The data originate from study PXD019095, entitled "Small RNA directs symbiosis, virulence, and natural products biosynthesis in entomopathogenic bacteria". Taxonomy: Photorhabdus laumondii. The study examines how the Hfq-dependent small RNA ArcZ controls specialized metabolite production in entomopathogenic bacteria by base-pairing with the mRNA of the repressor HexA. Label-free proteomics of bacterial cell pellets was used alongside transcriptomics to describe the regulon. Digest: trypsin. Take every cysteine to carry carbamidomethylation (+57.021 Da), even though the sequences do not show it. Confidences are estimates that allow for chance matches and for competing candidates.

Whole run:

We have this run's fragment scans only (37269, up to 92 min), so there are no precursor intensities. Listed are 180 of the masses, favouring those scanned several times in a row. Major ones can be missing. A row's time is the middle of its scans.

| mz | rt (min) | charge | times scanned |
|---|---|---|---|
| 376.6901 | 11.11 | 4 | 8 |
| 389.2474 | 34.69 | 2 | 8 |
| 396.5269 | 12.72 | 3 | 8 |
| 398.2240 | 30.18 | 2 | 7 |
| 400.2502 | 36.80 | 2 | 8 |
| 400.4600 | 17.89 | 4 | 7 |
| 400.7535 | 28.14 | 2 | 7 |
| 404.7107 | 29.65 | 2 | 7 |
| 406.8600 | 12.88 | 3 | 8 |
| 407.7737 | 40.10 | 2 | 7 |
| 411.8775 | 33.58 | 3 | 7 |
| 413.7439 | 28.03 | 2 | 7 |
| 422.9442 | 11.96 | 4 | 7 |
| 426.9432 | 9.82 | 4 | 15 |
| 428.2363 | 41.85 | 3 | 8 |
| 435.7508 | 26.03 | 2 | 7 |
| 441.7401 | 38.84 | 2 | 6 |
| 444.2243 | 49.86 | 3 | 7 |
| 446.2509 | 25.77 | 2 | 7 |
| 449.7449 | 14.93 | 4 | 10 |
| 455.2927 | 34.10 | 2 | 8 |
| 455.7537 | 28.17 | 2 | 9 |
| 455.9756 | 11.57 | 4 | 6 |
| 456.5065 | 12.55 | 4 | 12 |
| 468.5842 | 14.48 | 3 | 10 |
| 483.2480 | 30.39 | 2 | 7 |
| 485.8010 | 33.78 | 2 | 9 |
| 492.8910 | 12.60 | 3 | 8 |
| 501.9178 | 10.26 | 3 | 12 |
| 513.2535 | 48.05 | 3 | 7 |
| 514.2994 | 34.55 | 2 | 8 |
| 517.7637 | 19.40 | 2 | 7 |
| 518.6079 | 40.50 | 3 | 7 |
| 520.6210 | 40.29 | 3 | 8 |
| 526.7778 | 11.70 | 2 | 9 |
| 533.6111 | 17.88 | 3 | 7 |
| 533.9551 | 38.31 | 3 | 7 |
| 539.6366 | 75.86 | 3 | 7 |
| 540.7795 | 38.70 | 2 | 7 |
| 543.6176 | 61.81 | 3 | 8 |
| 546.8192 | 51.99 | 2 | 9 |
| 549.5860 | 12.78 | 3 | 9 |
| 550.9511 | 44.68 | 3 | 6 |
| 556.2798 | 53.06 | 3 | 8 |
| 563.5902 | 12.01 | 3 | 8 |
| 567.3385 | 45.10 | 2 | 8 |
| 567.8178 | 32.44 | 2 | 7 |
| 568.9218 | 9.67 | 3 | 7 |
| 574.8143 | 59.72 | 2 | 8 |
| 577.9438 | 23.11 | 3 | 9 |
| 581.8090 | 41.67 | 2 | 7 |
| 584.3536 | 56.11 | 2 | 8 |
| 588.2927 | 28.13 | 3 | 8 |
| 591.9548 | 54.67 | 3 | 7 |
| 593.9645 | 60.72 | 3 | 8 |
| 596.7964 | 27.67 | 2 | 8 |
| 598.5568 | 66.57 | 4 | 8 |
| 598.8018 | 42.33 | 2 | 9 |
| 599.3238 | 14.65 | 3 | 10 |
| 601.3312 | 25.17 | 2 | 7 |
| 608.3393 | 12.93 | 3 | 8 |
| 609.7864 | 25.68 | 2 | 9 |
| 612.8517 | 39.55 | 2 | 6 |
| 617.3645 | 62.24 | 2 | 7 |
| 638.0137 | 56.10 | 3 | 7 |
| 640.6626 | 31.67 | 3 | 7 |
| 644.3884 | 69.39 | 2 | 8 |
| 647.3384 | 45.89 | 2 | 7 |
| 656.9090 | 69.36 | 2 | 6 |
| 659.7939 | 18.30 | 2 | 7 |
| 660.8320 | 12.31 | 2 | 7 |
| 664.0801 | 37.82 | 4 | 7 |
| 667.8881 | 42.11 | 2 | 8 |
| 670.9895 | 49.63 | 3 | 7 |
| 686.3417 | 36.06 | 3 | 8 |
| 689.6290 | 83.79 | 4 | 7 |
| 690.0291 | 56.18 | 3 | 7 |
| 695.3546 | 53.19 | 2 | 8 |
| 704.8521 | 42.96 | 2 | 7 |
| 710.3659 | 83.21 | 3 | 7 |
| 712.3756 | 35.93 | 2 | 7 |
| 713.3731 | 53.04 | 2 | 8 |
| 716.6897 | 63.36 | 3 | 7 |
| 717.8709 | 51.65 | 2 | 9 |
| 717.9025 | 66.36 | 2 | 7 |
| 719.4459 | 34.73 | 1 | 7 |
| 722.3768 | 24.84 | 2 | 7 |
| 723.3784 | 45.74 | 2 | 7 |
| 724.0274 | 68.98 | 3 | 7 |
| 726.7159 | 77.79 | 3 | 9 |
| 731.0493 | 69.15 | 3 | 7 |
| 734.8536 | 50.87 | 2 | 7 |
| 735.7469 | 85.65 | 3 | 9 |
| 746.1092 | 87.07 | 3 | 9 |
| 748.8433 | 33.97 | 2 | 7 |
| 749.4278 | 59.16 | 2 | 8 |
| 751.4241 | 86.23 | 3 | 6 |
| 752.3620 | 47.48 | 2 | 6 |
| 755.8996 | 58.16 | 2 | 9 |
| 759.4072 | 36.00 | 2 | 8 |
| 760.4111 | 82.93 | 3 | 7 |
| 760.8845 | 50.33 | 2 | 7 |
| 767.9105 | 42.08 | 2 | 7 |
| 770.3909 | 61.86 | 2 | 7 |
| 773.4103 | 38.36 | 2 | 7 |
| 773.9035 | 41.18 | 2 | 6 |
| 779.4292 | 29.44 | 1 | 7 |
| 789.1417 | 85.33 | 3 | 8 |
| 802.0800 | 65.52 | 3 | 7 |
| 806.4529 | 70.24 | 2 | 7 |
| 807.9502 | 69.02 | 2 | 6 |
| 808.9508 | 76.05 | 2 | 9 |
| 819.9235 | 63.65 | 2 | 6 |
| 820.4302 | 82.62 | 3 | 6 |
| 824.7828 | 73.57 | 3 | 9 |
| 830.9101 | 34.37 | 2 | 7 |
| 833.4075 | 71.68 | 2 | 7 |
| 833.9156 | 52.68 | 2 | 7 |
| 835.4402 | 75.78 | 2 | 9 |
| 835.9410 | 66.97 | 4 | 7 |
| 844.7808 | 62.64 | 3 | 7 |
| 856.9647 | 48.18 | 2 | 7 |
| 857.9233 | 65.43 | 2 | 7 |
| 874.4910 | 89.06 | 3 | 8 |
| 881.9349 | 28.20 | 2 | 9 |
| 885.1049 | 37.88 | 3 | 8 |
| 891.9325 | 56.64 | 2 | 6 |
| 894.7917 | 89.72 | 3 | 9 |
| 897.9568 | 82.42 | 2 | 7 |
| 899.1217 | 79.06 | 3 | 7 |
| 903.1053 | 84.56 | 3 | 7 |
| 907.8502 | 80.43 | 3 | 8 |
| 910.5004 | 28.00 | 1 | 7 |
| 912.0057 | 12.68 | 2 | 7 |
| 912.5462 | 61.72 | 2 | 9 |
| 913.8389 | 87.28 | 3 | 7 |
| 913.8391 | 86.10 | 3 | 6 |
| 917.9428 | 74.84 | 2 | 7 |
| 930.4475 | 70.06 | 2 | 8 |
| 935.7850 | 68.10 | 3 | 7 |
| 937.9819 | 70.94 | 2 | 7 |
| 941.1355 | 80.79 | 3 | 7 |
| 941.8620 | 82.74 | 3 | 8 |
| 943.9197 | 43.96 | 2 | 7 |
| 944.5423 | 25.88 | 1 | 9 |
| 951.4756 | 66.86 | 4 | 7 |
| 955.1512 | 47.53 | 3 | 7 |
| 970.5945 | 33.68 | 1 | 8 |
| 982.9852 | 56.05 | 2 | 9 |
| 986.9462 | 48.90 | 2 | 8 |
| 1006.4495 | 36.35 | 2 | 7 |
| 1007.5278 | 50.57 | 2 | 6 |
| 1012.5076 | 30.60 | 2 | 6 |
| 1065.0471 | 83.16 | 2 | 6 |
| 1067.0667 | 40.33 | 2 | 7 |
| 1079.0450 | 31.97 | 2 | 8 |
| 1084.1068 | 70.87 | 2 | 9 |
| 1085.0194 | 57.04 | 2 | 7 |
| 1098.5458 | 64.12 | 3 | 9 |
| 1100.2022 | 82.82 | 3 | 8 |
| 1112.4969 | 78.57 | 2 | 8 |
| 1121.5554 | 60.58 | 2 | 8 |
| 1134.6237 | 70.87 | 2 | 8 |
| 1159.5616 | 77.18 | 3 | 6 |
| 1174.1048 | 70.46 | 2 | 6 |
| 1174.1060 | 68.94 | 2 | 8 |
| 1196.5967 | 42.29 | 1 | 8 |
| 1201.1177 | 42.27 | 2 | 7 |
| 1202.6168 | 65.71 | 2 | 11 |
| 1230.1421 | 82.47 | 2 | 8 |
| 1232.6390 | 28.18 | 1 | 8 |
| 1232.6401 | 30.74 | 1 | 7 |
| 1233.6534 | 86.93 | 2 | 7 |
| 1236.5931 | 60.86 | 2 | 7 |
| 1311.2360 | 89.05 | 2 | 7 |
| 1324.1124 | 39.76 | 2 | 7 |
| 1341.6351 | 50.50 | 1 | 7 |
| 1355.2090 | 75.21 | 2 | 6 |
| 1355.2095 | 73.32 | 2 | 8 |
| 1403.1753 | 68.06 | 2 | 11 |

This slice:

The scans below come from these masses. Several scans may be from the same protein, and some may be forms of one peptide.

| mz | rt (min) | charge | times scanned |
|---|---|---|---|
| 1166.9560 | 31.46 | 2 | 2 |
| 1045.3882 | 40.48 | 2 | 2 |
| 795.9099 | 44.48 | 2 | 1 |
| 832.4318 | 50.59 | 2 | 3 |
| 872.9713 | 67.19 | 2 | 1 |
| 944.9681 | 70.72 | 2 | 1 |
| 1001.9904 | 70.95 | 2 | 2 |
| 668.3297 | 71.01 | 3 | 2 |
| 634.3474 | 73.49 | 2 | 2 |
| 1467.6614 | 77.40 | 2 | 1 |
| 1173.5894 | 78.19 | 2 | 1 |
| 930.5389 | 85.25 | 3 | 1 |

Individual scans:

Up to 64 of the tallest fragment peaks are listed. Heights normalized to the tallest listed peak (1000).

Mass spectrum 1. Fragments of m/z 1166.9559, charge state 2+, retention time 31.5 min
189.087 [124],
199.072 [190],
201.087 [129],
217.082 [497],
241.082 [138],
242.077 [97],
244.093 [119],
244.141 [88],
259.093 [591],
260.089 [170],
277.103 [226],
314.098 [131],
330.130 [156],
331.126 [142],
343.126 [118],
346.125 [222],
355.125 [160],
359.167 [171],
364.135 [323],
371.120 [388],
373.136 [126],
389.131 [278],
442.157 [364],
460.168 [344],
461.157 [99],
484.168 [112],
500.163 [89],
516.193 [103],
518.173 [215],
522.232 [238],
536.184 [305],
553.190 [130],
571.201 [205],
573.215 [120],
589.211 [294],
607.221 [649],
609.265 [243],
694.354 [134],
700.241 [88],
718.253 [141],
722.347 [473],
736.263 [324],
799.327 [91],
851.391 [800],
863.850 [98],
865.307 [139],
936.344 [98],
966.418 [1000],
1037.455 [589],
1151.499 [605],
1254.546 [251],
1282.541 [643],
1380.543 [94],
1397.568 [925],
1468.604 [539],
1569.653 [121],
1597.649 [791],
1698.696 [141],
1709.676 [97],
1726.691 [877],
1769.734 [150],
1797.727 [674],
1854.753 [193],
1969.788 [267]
Possible peptides: {"SRDYSLEDANMDAEEAGDSEE": "99%"}
Source protein: Small ribosomal subunit protein bS6 (rpsF, Q7MYU7)
What each peak is: 189.087: internal SE-CO, 199.072: internal SE-H2O, 201.087: internal AE, 217.082: internal SE, 242.077: internal GDS-H2O, 244.093: internal AGD, 244.141: b2, 259.093: y2-H2O, 260.089: internal GDS, 277.103: y2, 330.130: internal AEE, 331.126: internal AGDS, 346.125: y3-H2O, 359.167: b3, 364.135: y3, 373.136: internal EAGD, 389.131: internal GDSE, 461.157: y4-H2O, 518.173: y5-H2O, 522.232: b4, 536.184: y5, 589.211: y6-H2O, 607.221: y6, 609.265: b5, 694.354: a6, 718.253: y7-H2O, 722.347: b6, 736.263: y7, 799.327: b14(2+), 851.391: b7, 863.850: b15(2+), 865.307: y8, 936.344: y9, 966.418: b8, 1037.455: b9, 1151.499: b10, 1254.546: a11, 1282.541: b11, 1380.543: b12-NH3, 1397.568: b12, 1468.604: b13, 1569.653: a14, 1597.649: b14, 1698.696: a15, 1709.676: b15-NH3, 1726.691: b15, 1769.734: a16, 1797.727: b16, 1854.753: b17, 1969.788: b18

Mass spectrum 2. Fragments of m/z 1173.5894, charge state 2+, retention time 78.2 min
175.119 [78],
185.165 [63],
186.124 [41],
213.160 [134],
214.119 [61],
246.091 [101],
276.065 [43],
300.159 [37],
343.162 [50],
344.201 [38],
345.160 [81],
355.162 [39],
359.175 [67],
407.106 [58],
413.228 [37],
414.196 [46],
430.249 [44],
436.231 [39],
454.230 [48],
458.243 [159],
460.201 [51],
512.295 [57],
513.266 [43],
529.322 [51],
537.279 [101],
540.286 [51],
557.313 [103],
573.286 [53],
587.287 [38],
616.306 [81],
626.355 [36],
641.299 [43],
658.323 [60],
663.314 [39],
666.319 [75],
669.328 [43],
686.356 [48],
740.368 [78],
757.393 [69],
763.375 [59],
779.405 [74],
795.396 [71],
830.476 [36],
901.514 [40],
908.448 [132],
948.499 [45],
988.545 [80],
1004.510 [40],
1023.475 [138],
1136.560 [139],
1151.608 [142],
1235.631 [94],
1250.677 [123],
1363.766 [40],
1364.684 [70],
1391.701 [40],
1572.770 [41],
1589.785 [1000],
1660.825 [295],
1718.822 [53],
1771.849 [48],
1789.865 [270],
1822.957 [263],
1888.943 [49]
Possible peptides: {"VLMNVEAPQEVIDELETNFR": "99%"}
Source protein: Small ribosomal subunit protein bS6 (rpsF, Q7MYU7)
What each peak is: 175.119: y1, 185.165: a2, 186.124: internal NV-CO, 213.160: b2, 214.119: internal NV, 246.091: internal MN, 300.159: internal VEA, 343.162: internal NVE, 344.201: b3, 345.160: internal MNV, 355.162: internal PQE, 359.175: internal LMN, 414.196: internal NVEA, 430.249: a4, 436.231: y3, 454.230: internal PQEV, 458.243: b4, 529.322: a5, 537.279: y4, 540.286: b5-NH3, 557.313: b5, 666.319: y5, 669.328: b6-NH3, 686.356: b6, 740.368: b7-NH3, 757.393: b7, 779.405: y6, 795.396: y13(2+), 908.448: y7, 1023.475: y8, 1136.560: y9, 1235.631: y10, 1364.684: y11, 1572.770: y13-NH3, 1589.785: y13, 1660.825: y14, 1771.849: y15-H2O, 1789.865: y15, 1888.943: y16

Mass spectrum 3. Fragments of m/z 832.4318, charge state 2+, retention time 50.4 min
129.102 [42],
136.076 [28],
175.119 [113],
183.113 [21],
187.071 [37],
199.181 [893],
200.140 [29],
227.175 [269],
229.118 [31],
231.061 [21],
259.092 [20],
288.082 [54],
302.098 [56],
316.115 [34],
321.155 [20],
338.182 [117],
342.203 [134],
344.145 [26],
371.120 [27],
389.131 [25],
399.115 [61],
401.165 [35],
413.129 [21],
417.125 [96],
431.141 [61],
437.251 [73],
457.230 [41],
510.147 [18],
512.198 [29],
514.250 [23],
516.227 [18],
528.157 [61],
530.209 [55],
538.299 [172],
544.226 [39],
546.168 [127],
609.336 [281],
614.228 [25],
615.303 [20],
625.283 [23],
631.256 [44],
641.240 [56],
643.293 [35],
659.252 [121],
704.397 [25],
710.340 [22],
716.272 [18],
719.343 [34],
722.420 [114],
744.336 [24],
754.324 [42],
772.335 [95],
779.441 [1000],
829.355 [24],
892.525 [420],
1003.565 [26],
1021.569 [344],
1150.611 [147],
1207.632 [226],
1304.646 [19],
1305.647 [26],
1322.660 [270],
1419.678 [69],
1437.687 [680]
Possible peptides: no reliable match

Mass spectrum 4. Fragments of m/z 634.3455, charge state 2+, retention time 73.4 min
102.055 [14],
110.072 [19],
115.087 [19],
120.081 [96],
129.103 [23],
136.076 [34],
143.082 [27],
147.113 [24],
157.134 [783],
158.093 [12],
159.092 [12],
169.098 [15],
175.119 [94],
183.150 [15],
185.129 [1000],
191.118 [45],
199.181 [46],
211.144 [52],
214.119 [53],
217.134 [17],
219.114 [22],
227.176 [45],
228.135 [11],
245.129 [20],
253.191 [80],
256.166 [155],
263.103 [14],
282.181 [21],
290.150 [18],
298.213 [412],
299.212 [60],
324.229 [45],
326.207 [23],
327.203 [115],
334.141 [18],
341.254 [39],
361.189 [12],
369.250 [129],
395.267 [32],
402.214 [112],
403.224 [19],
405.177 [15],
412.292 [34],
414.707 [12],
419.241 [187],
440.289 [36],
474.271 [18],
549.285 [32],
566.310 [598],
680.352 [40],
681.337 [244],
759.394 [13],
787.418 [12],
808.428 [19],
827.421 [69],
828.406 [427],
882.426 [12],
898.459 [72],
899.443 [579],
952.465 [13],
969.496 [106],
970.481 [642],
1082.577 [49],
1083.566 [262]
Possible peptides: none found

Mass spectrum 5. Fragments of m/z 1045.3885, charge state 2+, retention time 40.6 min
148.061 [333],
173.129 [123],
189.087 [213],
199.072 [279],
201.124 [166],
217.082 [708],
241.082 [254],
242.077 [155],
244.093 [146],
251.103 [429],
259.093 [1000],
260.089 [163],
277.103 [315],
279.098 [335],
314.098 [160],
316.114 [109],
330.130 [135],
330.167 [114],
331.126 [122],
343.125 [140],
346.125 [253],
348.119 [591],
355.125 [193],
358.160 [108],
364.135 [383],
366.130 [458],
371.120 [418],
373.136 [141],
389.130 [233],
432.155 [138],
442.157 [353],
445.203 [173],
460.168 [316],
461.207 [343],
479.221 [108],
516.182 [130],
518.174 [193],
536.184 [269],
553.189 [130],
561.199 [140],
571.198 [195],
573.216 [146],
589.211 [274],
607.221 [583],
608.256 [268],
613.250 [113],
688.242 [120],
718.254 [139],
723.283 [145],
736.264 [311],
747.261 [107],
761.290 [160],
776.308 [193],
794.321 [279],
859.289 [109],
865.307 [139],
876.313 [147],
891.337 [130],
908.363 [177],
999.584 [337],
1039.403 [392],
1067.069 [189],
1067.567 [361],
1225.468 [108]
Compared with scan 1, this peptide measures about 243.13 Da lighter. Shared peaks include that scan's y2, y3, y5, y6, y7 and y8. Shifted by that mass: scan 1's b4 to 279.098 (b2 here), b5 to 366.130 (b3 here), b7 to 608.256 (b5 here), b8 to 723.283 (b6 here), b9 to 794.321 (b7 here).
Possible peptides: {"DYSLEDANMDAEEAGDSEE": "99%"}
Source protein: Small ribosomal subunit protein bS6 (rpsF, Q7MYU7)
What each peak is: 148.061: y1, 173.129: internal SL-CO, 189.087: internal SE-CO, 199.072: internal SE-H2O, 201.124: internal SL, 217.082: internal SE, 242.077: internal GDS-H2O, 244.093: internal AGD, 251.103: a2, 259.093: y2-H2O, 260.089: internal GDS, 277.103: y2, 279.098: b2, 316.114: internal EDA, 330.130: internal AEE, 330.167: internal SLE, 331.126: internal AGDS, 346.125: y3-H2O, 348.119: b3-H2O, 358.160: internal LED, 364.135: y3, 366.130: b3, 373.136: internal EAGD, 389.130: internal GDSE, 432.155: internal DANM, 461.207: b4-H2O, 518.174: y5-H2O, 536.184: y5, 589.211: y6-H2O, 607.221: y6, 608.256: b5, 718.254: y7-H2O, 723.283: b6, 736.264: y7, 776.308: b7-H2O, 794.321: b7, 865.307: y8, 891.337: b8-NH3, 908.363: b8, 1039.403: b9, 1225.468: b11

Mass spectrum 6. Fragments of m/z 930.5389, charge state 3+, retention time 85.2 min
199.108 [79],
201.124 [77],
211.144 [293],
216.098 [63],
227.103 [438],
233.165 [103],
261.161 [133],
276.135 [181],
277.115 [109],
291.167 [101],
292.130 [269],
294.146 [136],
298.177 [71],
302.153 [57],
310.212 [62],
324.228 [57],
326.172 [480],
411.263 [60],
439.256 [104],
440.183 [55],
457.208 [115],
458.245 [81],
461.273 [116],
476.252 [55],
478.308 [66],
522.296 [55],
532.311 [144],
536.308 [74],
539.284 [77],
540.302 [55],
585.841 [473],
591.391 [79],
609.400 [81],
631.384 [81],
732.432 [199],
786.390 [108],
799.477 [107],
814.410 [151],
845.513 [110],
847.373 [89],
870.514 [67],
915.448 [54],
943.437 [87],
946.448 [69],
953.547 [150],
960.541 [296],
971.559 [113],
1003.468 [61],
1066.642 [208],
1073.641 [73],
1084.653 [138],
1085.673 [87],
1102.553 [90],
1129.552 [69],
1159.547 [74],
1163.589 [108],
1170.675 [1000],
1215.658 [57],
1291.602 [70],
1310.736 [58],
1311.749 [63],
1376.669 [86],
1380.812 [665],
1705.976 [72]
Possible peptides: {"LFSQPLLATLPEVPIPLDITVAGISGK": "99%"}
Source protein: Translocation and assembly module TamB (GPY51_13510, A0A6L9JPU2)
What each peak is: 199.108: internal PE-CO, 201.124: internal TV, 211.144: internal PL, 216.098: internal SQ, 227.103: internal PE, 233.165: a2, 261.161: b2, 291.167: y3, 310.212: internal VPI, 324.228: internal PLL, 326.172: internal PEV, 439.256: internal LPEV, 458.245: b4-H2O, 461.273: y5, 476.252: b4, 532.311: y6, 536.308: internal PEVPI, 540.302: internal PLDIT, 585.841: y12(2+), 609.400: internal PLLATL, 631.384: y7, 732.432: y8, 799.477: b7, 845.513: y9, 870.514: b8, 953.547: b9-H2O, 960.541: y10, 971.559: b9, 1066.642: b10-H2O, 1084.653: b10, 1085.673: b10 M+1, 1170.675: y12, 1310.736: b12, 1311.749: b12 M+1, 1380.812: y14, 1705.976: y17

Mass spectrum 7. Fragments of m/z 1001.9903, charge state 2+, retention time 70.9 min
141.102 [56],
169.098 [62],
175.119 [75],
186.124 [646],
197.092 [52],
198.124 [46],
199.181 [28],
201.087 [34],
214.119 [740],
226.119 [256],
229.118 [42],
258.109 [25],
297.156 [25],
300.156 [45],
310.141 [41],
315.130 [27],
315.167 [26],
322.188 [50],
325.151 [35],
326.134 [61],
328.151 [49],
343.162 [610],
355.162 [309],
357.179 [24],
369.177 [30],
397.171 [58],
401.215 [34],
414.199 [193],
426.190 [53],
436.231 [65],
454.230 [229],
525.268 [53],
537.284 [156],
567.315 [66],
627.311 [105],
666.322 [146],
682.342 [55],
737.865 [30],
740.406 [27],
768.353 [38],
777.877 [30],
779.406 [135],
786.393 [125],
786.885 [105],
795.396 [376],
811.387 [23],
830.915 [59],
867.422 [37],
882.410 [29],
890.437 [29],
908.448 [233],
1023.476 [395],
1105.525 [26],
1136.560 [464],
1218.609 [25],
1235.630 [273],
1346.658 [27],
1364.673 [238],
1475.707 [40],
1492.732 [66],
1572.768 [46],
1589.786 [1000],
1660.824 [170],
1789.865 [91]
Against scan 2, this peptide measures about 343.20 Da lighter. The peaks in common include that scan's y8, y9, y10, y11, y13, y13(2+), y14 and y15. Shifted by that mass: that scan's b5 to 214.119 (b2 here), b6 to 343.162 (b3 here), b7 to 414.199 (b4 here).
Possible peptides: {"NVEAPQEVIDELETNFR": "99%"}
Source protein: Small ribosomal subunit protein bS6 (rpsF, Q7MYU7)
What each peak is: 141.102: internal AP-CO, 169.098: internal AP, 175.119: y1, 186.124: a2, 197.092: b2-NH3, 198.124: internal PQ-CO, 201.087: internal EA, 214.119: b2, 226.119: internal PQ, 229.118: internal VE, 258.109: internal QE, 297.156: internal APQ, 300.156: internal VEA, 315.167: a3, 322.188: y2, 325.151: b3-H2O, 326.134: b3-NH3, 343.162: b3, 355.162: internal PQE, 357.179: internal QEV, 397.171: b4-NH3, 414.199: b4, 436.231: y3, 454.230: internal PQEV, 537.284: y4, 567.315: internal PQEVI, 666.322: y5, 682.342: internal PQEVID, 737.865: y12-H2O(2+), 768.353: b7, 779.406: y6, 786.393: y13-H2O(2+), 786.885: y13-NH3(2+), 795.396: y13(2+), 830.915: y14(2+), 867.422: b8, 890.437: y7-H2O, 908.448: y7, 1023.476: y8, 1136.560: y9, 1218.609: y10-NH3, 1235.630: y10, 1346.658: y11-H2O, 1364.673: y11, 1475.707: y12-NH3, 1492.732: y12, 1572.768: y13-NH3, 1589.786: y13, 1660.824: y14, 1789.865: y15

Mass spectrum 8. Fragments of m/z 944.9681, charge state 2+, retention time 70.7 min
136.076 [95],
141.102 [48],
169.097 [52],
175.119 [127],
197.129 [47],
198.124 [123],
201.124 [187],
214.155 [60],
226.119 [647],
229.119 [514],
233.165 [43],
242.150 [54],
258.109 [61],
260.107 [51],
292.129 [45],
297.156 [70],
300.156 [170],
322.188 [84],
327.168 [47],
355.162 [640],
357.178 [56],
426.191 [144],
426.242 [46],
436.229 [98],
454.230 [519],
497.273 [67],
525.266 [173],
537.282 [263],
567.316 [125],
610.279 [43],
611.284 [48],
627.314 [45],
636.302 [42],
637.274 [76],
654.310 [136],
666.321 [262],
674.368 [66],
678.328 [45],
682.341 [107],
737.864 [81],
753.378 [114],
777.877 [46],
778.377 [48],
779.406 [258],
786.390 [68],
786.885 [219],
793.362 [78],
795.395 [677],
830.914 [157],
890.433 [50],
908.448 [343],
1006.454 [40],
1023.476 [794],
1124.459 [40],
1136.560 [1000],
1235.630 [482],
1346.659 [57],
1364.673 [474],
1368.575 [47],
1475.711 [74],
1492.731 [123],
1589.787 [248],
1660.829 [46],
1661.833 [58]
Relative to scan 7, this peptide measures about 114.04 Da lighter. Shared peaks include that scan's y9, y10, y11, y12, y13, y13(2+), y14 and y14(2+). Shifted by that mass: that scan's b3 to 229.119 (b2 here), b4 to 300.156 (b3 here), b7 to 654.310 (b6 here), b8 to 753.378 (b7 here).
Possible peptides: {"VEAPQEVIDELETNFR": "99%"}
Source protein: Small ribosomal subunit protein bS6 (rpsF, Q7MYU7)
What each peak is: 141.102: internal AP-CO, 169.097: internal AP, 175.119: y1, 198.124: internal PQ-CO, 201.124: a2, 226.119: internal PQ, 229.119: b2, 258.109: internal QE, 297.156: internal APQ, 300.156: b3, 322.188: y2, 355.162: internal PQE, 357.178: internal QEV, 436.229: y3, 454.230: internal PQEV, 497.273: a5, 525.266: b5, 537.282: y4, 567.316: internal PQEVI, 636.302: b6-H2O, 654.310: b6, 666.321: y5, 682.341: internal PQEVID, 737.864: y12-H2O(2+), 753.378: b7, 779.406: y6, 786.390: y13-H2O(2+), 786.885: y13-NH3(2+), 795.395: y13(2+), 830.914: y14(2+), 890.433: y7-H2O, 908.448: y7, 1006.454: y8-NH3, 1023.476: y8, 1136.560: y9, 1235.630: y10, 1346.659: y11-H2O, 1364.673: y11, 1475.711: y12-NH3, 1492.731: y12, 1589.787: y13, 1660.829: y14, 1661.833: y14 M+1

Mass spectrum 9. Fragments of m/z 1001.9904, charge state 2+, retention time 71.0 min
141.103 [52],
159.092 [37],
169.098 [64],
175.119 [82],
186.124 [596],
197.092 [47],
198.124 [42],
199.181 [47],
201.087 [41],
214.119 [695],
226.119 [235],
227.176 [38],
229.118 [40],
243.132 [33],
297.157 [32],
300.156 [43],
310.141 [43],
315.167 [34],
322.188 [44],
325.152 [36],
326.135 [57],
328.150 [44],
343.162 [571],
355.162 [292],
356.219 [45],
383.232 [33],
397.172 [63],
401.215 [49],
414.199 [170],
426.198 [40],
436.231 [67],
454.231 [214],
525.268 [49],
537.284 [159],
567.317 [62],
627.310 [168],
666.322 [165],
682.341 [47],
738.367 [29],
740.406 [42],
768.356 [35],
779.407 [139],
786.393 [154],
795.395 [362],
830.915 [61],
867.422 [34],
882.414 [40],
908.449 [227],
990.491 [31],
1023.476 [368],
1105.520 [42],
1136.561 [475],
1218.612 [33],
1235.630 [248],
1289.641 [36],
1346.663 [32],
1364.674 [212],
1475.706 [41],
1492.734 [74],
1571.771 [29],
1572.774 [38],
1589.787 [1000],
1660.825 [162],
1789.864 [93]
Same precursor as scan 7 and at about the same time. The peaks in common include scan 7's y10, y11, y12, y13, y13(2+), y14, y14(2+) and y15.
Possible peptides: {"NVEAPQEVIDELETNFR": "99%"}
Source protein: Small ribosomal subunit protein bS6 (rpsF, Q7MYU7)
What each peak is: 141.103: internal AP-CO, 169.098: internal AP, 175.119: y1, 186.124: a2, 197.092: b2-NH3, 198.124: internal PQ-CO, 201.087: internal EA, 214.119: b2, 226.119: internal PQ, 229.118: internal VE, 243.132: internal EL, 297.157: internal APQ, 300.156: internal VEA, 315.167: a3, 322.188: y2, 325.152: b3-H2O, 326.135: b3-NH3, 343.162: b3, 355.162: internal PQE, 397.172: b4-NH3, 414.199: b4, 426.198: internal EAPQ, 436.231: y3, 454.231: internal PQEV, 537.284: y4, 567.317: internal PQEVI, 666.322: y5, 682.341: internal PQEVID, 768.356: b7, 779.407: y6, 786.393: y13-H2O(2+), 795.395: y13(2+), 830.915: y14(2+), 867.422: b8, 908.449: y7, 1023.476: y8, 1136.561: y9, 1218.612: y10-NH3, 1235.630: y10, 1346.663: y11-H2O, 1364.674: y11, 1475.706: y12-NH3, 1492.734: y12, 1571.771: y13-H2O, 1572.774: y13-H2O M+1, 1589.787: y13, 1660.825: y14, 1789.864: y15

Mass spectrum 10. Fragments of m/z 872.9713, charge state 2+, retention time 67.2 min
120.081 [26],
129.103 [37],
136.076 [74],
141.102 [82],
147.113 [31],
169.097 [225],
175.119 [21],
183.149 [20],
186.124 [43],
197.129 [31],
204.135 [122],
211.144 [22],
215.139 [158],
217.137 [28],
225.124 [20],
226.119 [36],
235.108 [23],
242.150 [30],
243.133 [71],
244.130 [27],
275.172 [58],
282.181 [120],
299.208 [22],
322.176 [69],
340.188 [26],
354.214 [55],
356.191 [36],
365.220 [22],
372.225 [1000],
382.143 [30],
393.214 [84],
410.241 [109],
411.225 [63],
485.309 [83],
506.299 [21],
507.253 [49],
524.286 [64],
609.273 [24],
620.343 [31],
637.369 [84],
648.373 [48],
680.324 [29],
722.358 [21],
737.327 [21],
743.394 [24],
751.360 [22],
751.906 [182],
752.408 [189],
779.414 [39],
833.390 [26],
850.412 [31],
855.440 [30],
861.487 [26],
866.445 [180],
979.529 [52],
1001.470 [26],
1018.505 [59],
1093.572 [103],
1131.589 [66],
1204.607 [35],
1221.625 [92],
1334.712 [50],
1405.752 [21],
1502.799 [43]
Possible peptides: {"ELPALQNISMYIPAGK": "99%"}
Source protein: ATP-dependent lipid A-core flippase (msbA, Q7N6C6)
What each peak is: 129.103: y1-H2O, 136.076: imm. Y, 141.102: internal PA-CO, 147.113: y1, 169.097: internal PA, 183.149: internal LP-CO, 186.124: y2-H2O, 204.135: y2, 211.144: internal LP, 215.139: a2, 225.124: b2-H2O, 226.119: internal PAG, 242.150: internal LQ, 243.133: b2, 275.172: y3, 282.181: internal LPA, 322.176: b3-H2O, 340.188: b3, 354.214: y4-H2O, 356.191: internal LQN, 372.225: y4, 382.143: internal SMY, 393.214: b4-H2O, 410.241: internal PALQ, 411.225: b4, 485.309: y5, 506.299: b5-H2O, 524.286: internal PALQN, 637.369: internal PALQNI, 648.373: y6, 743.394: y14-NH3(2+), 751.906: y14(2+), 752.408: y14(2+) M+1, 779.414: y7, 861.487: b8-H2O, 866.445: y8, 979.529: y9, 1093.572: y10, 1204.607: y11-NH3, 1221.625: y11, 1334.712: y12, 1405.752: y13, 1502.799: y14

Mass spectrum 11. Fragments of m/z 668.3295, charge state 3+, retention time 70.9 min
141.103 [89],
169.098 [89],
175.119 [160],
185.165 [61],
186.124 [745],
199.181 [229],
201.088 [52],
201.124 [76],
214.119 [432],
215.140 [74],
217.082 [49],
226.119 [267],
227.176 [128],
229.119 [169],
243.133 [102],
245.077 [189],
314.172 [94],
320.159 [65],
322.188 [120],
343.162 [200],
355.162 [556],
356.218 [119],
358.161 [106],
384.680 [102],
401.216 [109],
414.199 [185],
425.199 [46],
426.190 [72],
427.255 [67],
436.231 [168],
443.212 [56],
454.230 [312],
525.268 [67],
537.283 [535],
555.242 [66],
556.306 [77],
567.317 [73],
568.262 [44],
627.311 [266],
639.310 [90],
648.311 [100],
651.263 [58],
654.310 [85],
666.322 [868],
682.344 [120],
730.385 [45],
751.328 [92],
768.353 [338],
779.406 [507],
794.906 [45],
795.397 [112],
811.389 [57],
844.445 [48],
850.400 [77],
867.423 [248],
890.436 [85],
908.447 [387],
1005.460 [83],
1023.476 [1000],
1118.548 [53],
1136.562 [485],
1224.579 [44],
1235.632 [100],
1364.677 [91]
The same neutral mass as scan 9, at another charge and at about the same time. Recurring here: scan 9's y5, y6, y7, y8, y9, y10, y11 and y13(2+).
Possible peptides: {"NVEAPQEVIDELETNFR": "99%"}
Source protein: Small ribosomal subunit protein bS6 (rpsF, Q7MYU7)
What each peak is: 141.103: internal AP-CO, 169.098: internal AP, 175.119: y1, 186.124: a2, 201.088: internal EA, 201.124: internal VE-CO, 214.119: b2, 215.140: internal EL-CO, 217.082: internal DE-CO, 226.119: internal PQ, 229.119: internal VE, 243.133: internal EL, 245.077: internal DE, 322.188: y2, 343.162: b3, 355.162: internal PQE, 358.161: internal IDE, 414.199: b4, 436.231: y3, 454.230: internal PQEV, 537.283: y4, 567.317: internal PQEVI, 639.310: b6, 648.311: y5-H2O, 666.322: y5, 682.344: internal PQEVID, 751.328: b7-NH3, 768.353: b7, 779.406: y6, 795.397: y13(2+), 850.400: b8-NH3, 867.423: b8, 890.436: y7-H2O, 908.447: y7, 1005.460: y8-H2O, 1023.476: y8, 1118.548: y9-H2O, 1136.562: y9, 1224.579: b11, 1235.632: y10, 1364.677: y11

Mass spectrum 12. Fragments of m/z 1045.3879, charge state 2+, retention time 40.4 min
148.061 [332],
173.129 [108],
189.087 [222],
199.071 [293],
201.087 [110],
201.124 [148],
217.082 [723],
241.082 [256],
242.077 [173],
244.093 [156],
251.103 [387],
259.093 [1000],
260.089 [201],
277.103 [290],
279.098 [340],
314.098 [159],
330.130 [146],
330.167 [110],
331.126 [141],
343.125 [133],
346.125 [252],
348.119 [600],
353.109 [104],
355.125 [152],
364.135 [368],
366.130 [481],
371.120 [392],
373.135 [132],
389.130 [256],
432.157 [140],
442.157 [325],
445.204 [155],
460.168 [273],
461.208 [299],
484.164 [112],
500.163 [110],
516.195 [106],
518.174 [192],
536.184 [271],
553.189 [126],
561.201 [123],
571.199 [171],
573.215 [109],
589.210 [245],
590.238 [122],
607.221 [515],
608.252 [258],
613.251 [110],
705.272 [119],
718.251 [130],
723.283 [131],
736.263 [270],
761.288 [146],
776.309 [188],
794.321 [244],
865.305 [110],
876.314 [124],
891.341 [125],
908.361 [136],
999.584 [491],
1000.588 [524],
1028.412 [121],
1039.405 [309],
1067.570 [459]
Same precursor as scan 5 and at about the same time. Recurring here: that scan's b9, y1, y2, y3, y5, y6, y7 and y8.
Possible peptides: {"DYSLEDANMDAEEAGDSEE": "99%"}
Source protein: Small ribosomal subunit protein bS6 (rpsF, Q7MYU7)
What each peak is: 148.061: y1, 173.129: internal SL-CO, 189.087: internal SE-CO, 199.071: internal SE-H2O, 201.087: internal AE, 201.124: internal SL, 217.082: internal SE, 242.077: internal GDS-H2O, 244.093: internal AGD, 251.103: a2, 259.093: y2-H2O, 260.089: internal GDS, 277.103: y2, 279.098: b2, 330.130: internal AEE, 330.167: internal SLE, 331.126: internal AGDS, 346.125: y3-H2O, 348.119: b3-H2O, 364.135: y3, 366.130: b3, 373.135: internal EAGD, 389.130: internal GDSE, 432.157: internal DANM, 461.208: b4-H2O, 518.174: y5-H2O, 536.184: y5, 589.210: y6-H2O, 607.221: y6, 608.252: b5, 705.272: b6-H2O, 718.251: y7-H2O, 723.283: b6, 736.263: y7, 776.309: b7-H2O, 794.321: b7, 865.305: y8, 891.341: b8-NH3, 908.361: b8, 1039.405: b9

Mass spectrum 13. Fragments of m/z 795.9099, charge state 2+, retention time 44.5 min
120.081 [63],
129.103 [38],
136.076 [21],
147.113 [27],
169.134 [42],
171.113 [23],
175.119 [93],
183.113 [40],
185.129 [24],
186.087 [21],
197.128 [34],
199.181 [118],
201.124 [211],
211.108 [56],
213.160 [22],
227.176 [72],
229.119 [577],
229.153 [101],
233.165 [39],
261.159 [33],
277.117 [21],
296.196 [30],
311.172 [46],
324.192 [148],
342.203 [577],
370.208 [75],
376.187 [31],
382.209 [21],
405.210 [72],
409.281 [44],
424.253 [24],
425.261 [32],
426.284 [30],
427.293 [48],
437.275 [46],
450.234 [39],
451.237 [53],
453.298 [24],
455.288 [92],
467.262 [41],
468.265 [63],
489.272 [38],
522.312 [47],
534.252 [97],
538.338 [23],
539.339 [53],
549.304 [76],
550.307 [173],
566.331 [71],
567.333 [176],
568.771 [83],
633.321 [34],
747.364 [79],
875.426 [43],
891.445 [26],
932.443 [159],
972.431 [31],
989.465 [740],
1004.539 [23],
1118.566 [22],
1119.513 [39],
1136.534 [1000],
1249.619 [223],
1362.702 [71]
Possible peptides: {"EVLIFGGQNVETER": "99%"}
Source protein: ATP-dependent lipid A-core flippase (msbA, Q7N6C6)
What each peak is: 120.081: imm. F, 175.119: y1, 186.087: internal GQ, 199.181: internal LI-CO, 201.124: a2, 211.108: b2-H2O, 213.160: internal VL, 227.176: internal LI, 229.119: b2, 233.165: internal IF-CO, 261.159: internal IF, 324.192: b3-H2O, 342.203: b3, 405.210: y3, 427.293: a4, 437.275: b4-H2O, 455.288: b4, 534.252: y4, 568.771: y10(2+), 633.321: y5, 747.364: y6, 875.426: y7, 932.443: y8, 972.431: y9-NH3, 989.465: y9, 1119.513: y10-NH3, 1136.534: y10, 1249.619: y11, 1362.702: y12

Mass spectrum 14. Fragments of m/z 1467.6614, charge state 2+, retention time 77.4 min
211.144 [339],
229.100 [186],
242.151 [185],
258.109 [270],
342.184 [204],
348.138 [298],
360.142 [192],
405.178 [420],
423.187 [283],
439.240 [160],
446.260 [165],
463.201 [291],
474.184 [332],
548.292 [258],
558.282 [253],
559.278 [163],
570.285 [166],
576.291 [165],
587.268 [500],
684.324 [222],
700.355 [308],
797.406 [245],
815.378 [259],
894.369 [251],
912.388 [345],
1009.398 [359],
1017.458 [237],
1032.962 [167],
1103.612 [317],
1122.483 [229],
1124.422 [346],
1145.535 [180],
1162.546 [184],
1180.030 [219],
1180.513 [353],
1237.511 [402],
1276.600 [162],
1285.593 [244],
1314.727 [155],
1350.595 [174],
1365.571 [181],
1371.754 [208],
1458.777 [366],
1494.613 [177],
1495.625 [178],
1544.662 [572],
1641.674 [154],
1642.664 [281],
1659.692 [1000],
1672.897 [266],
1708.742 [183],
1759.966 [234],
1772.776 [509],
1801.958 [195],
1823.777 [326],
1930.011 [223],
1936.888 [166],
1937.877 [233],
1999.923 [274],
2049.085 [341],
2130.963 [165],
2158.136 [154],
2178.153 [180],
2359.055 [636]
Possible peptides: no peptide assigned

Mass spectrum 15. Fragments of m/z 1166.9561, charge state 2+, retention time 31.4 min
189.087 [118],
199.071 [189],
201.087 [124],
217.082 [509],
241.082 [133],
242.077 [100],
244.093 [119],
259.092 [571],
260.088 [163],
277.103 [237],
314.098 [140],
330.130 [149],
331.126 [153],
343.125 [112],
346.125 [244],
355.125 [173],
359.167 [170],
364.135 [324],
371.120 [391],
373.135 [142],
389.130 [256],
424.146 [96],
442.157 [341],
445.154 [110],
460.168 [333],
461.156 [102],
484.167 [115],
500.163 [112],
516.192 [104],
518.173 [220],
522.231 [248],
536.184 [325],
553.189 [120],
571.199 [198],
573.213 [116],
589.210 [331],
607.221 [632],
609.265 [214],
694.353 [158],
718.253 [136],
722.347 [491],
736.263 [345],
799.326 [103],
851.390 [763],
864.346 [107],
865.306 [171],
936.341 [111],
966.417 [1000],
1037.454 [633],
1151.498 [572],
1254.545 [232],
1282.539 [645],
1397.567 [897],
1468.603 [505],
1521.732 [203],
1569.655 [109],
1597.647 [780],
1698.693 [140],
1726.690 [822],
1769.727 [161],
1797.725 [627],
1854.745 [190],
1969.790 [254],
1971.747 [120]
Same precursor as scan 1 and at about the same time. Recurring here: that scan's b18, y2, y3, y5, y6, y7, y8 and y9.
Possible peptides: {"SRDYSLEDANMDAEEAGDSEE": "99%"}
Source protein: Small ribosomal subunit protein bS6 (rpsF, Q7MYU7)
What each peak is: 189.087: internal SE-CO, 199.071: internal SE-H2O, 201.087: internal AE, 217.082: internal SE, 242.077: internal GDS-H2O, 244.093: internal AGD, 259.092: y2-H2O, 260.088: internal GDS, 277.103: y2, 330.130: internal AEE, 331.126: internal AGDS, 346.125: y3-H2O, 359.167: b3, 364.135: y3, 373.135: internal EAGD, 389.130: internal GDSE, 445.154: internal DAEE, 461.156: y4-H2O, 518.173: y5-H2O, 522.231: b4, 536.184: y5, 589.210: y6-H2O, 607.221: y6, 609.265: b5, 694.353: a6, 718.253: y7-H2O, 722.347: b6, 736.263: y7, 799.326: b14(2+), 851.390: b7, 865.306: y8, 936.341: y9, 966.417: b8, 1037.454: b9, 1151.498: b10, 1254.545: a11, 1282.539: b11, 1397.567: b12, 1468.603: b13, 1569.655: a14, 1597.647: b14, 1698.693: a15, 1726.690: b15, 1769.727: a16, 1797.725: b16, 1854.745: b17, 1969.790: b18

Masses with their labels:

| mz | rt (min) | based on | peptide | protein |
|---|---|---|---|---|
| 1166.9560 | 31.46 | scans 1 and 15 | SRDYSLEDANMDAEEAGDSEE | rpsF |
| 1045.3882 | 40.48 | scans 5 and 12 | DYSLEDANMDAEEAGDSEE | rpsF |
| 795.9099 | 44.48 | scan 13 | EVLIFGGQNVETER | msbA |
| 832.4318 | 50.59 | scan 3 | unknown | - |
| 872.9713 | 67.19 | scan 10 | ELPALQNISMYIPAGK | msbA |
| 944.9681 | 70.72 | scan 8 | VEAPQEVIDELETNFR | rpsF |
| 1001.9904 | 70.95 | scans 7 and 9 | NVEAPQEVIDELETNFR | rpsF |
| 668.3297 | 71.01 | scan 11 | NVEAPQEVIDELETNFR | rpsF |
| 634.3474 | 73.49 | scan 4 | unknown | - |
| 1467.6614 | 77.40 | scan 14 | unknown | - |
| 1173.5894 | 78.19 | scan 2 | VLMNVEAPQEVIDELETNFR | rpsF |
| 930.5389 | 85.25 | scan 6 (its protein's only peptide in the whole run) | LFSQPLLATLPEVPIPLDITVAGISGK | Translocation and assembly module TamB (A0A6L9JPU2) (rests on one peptide) |

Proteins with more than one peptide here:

- Scans 1, 2, 5, 7, 8, 9, 11, 12 and 15: 5 peptides of Small ribosomal subunit protein bS6 (rpsF, Q7MYU7). These scans cover residues 60-79 and 111-131 of its 131 residues.
- Scans 10 and 13: 2 peptides of ATP-dependent lipid A-core flippase (msbA, Q7N6C6). These scans cover residues 215-228 and 354-369 of its 581 residues.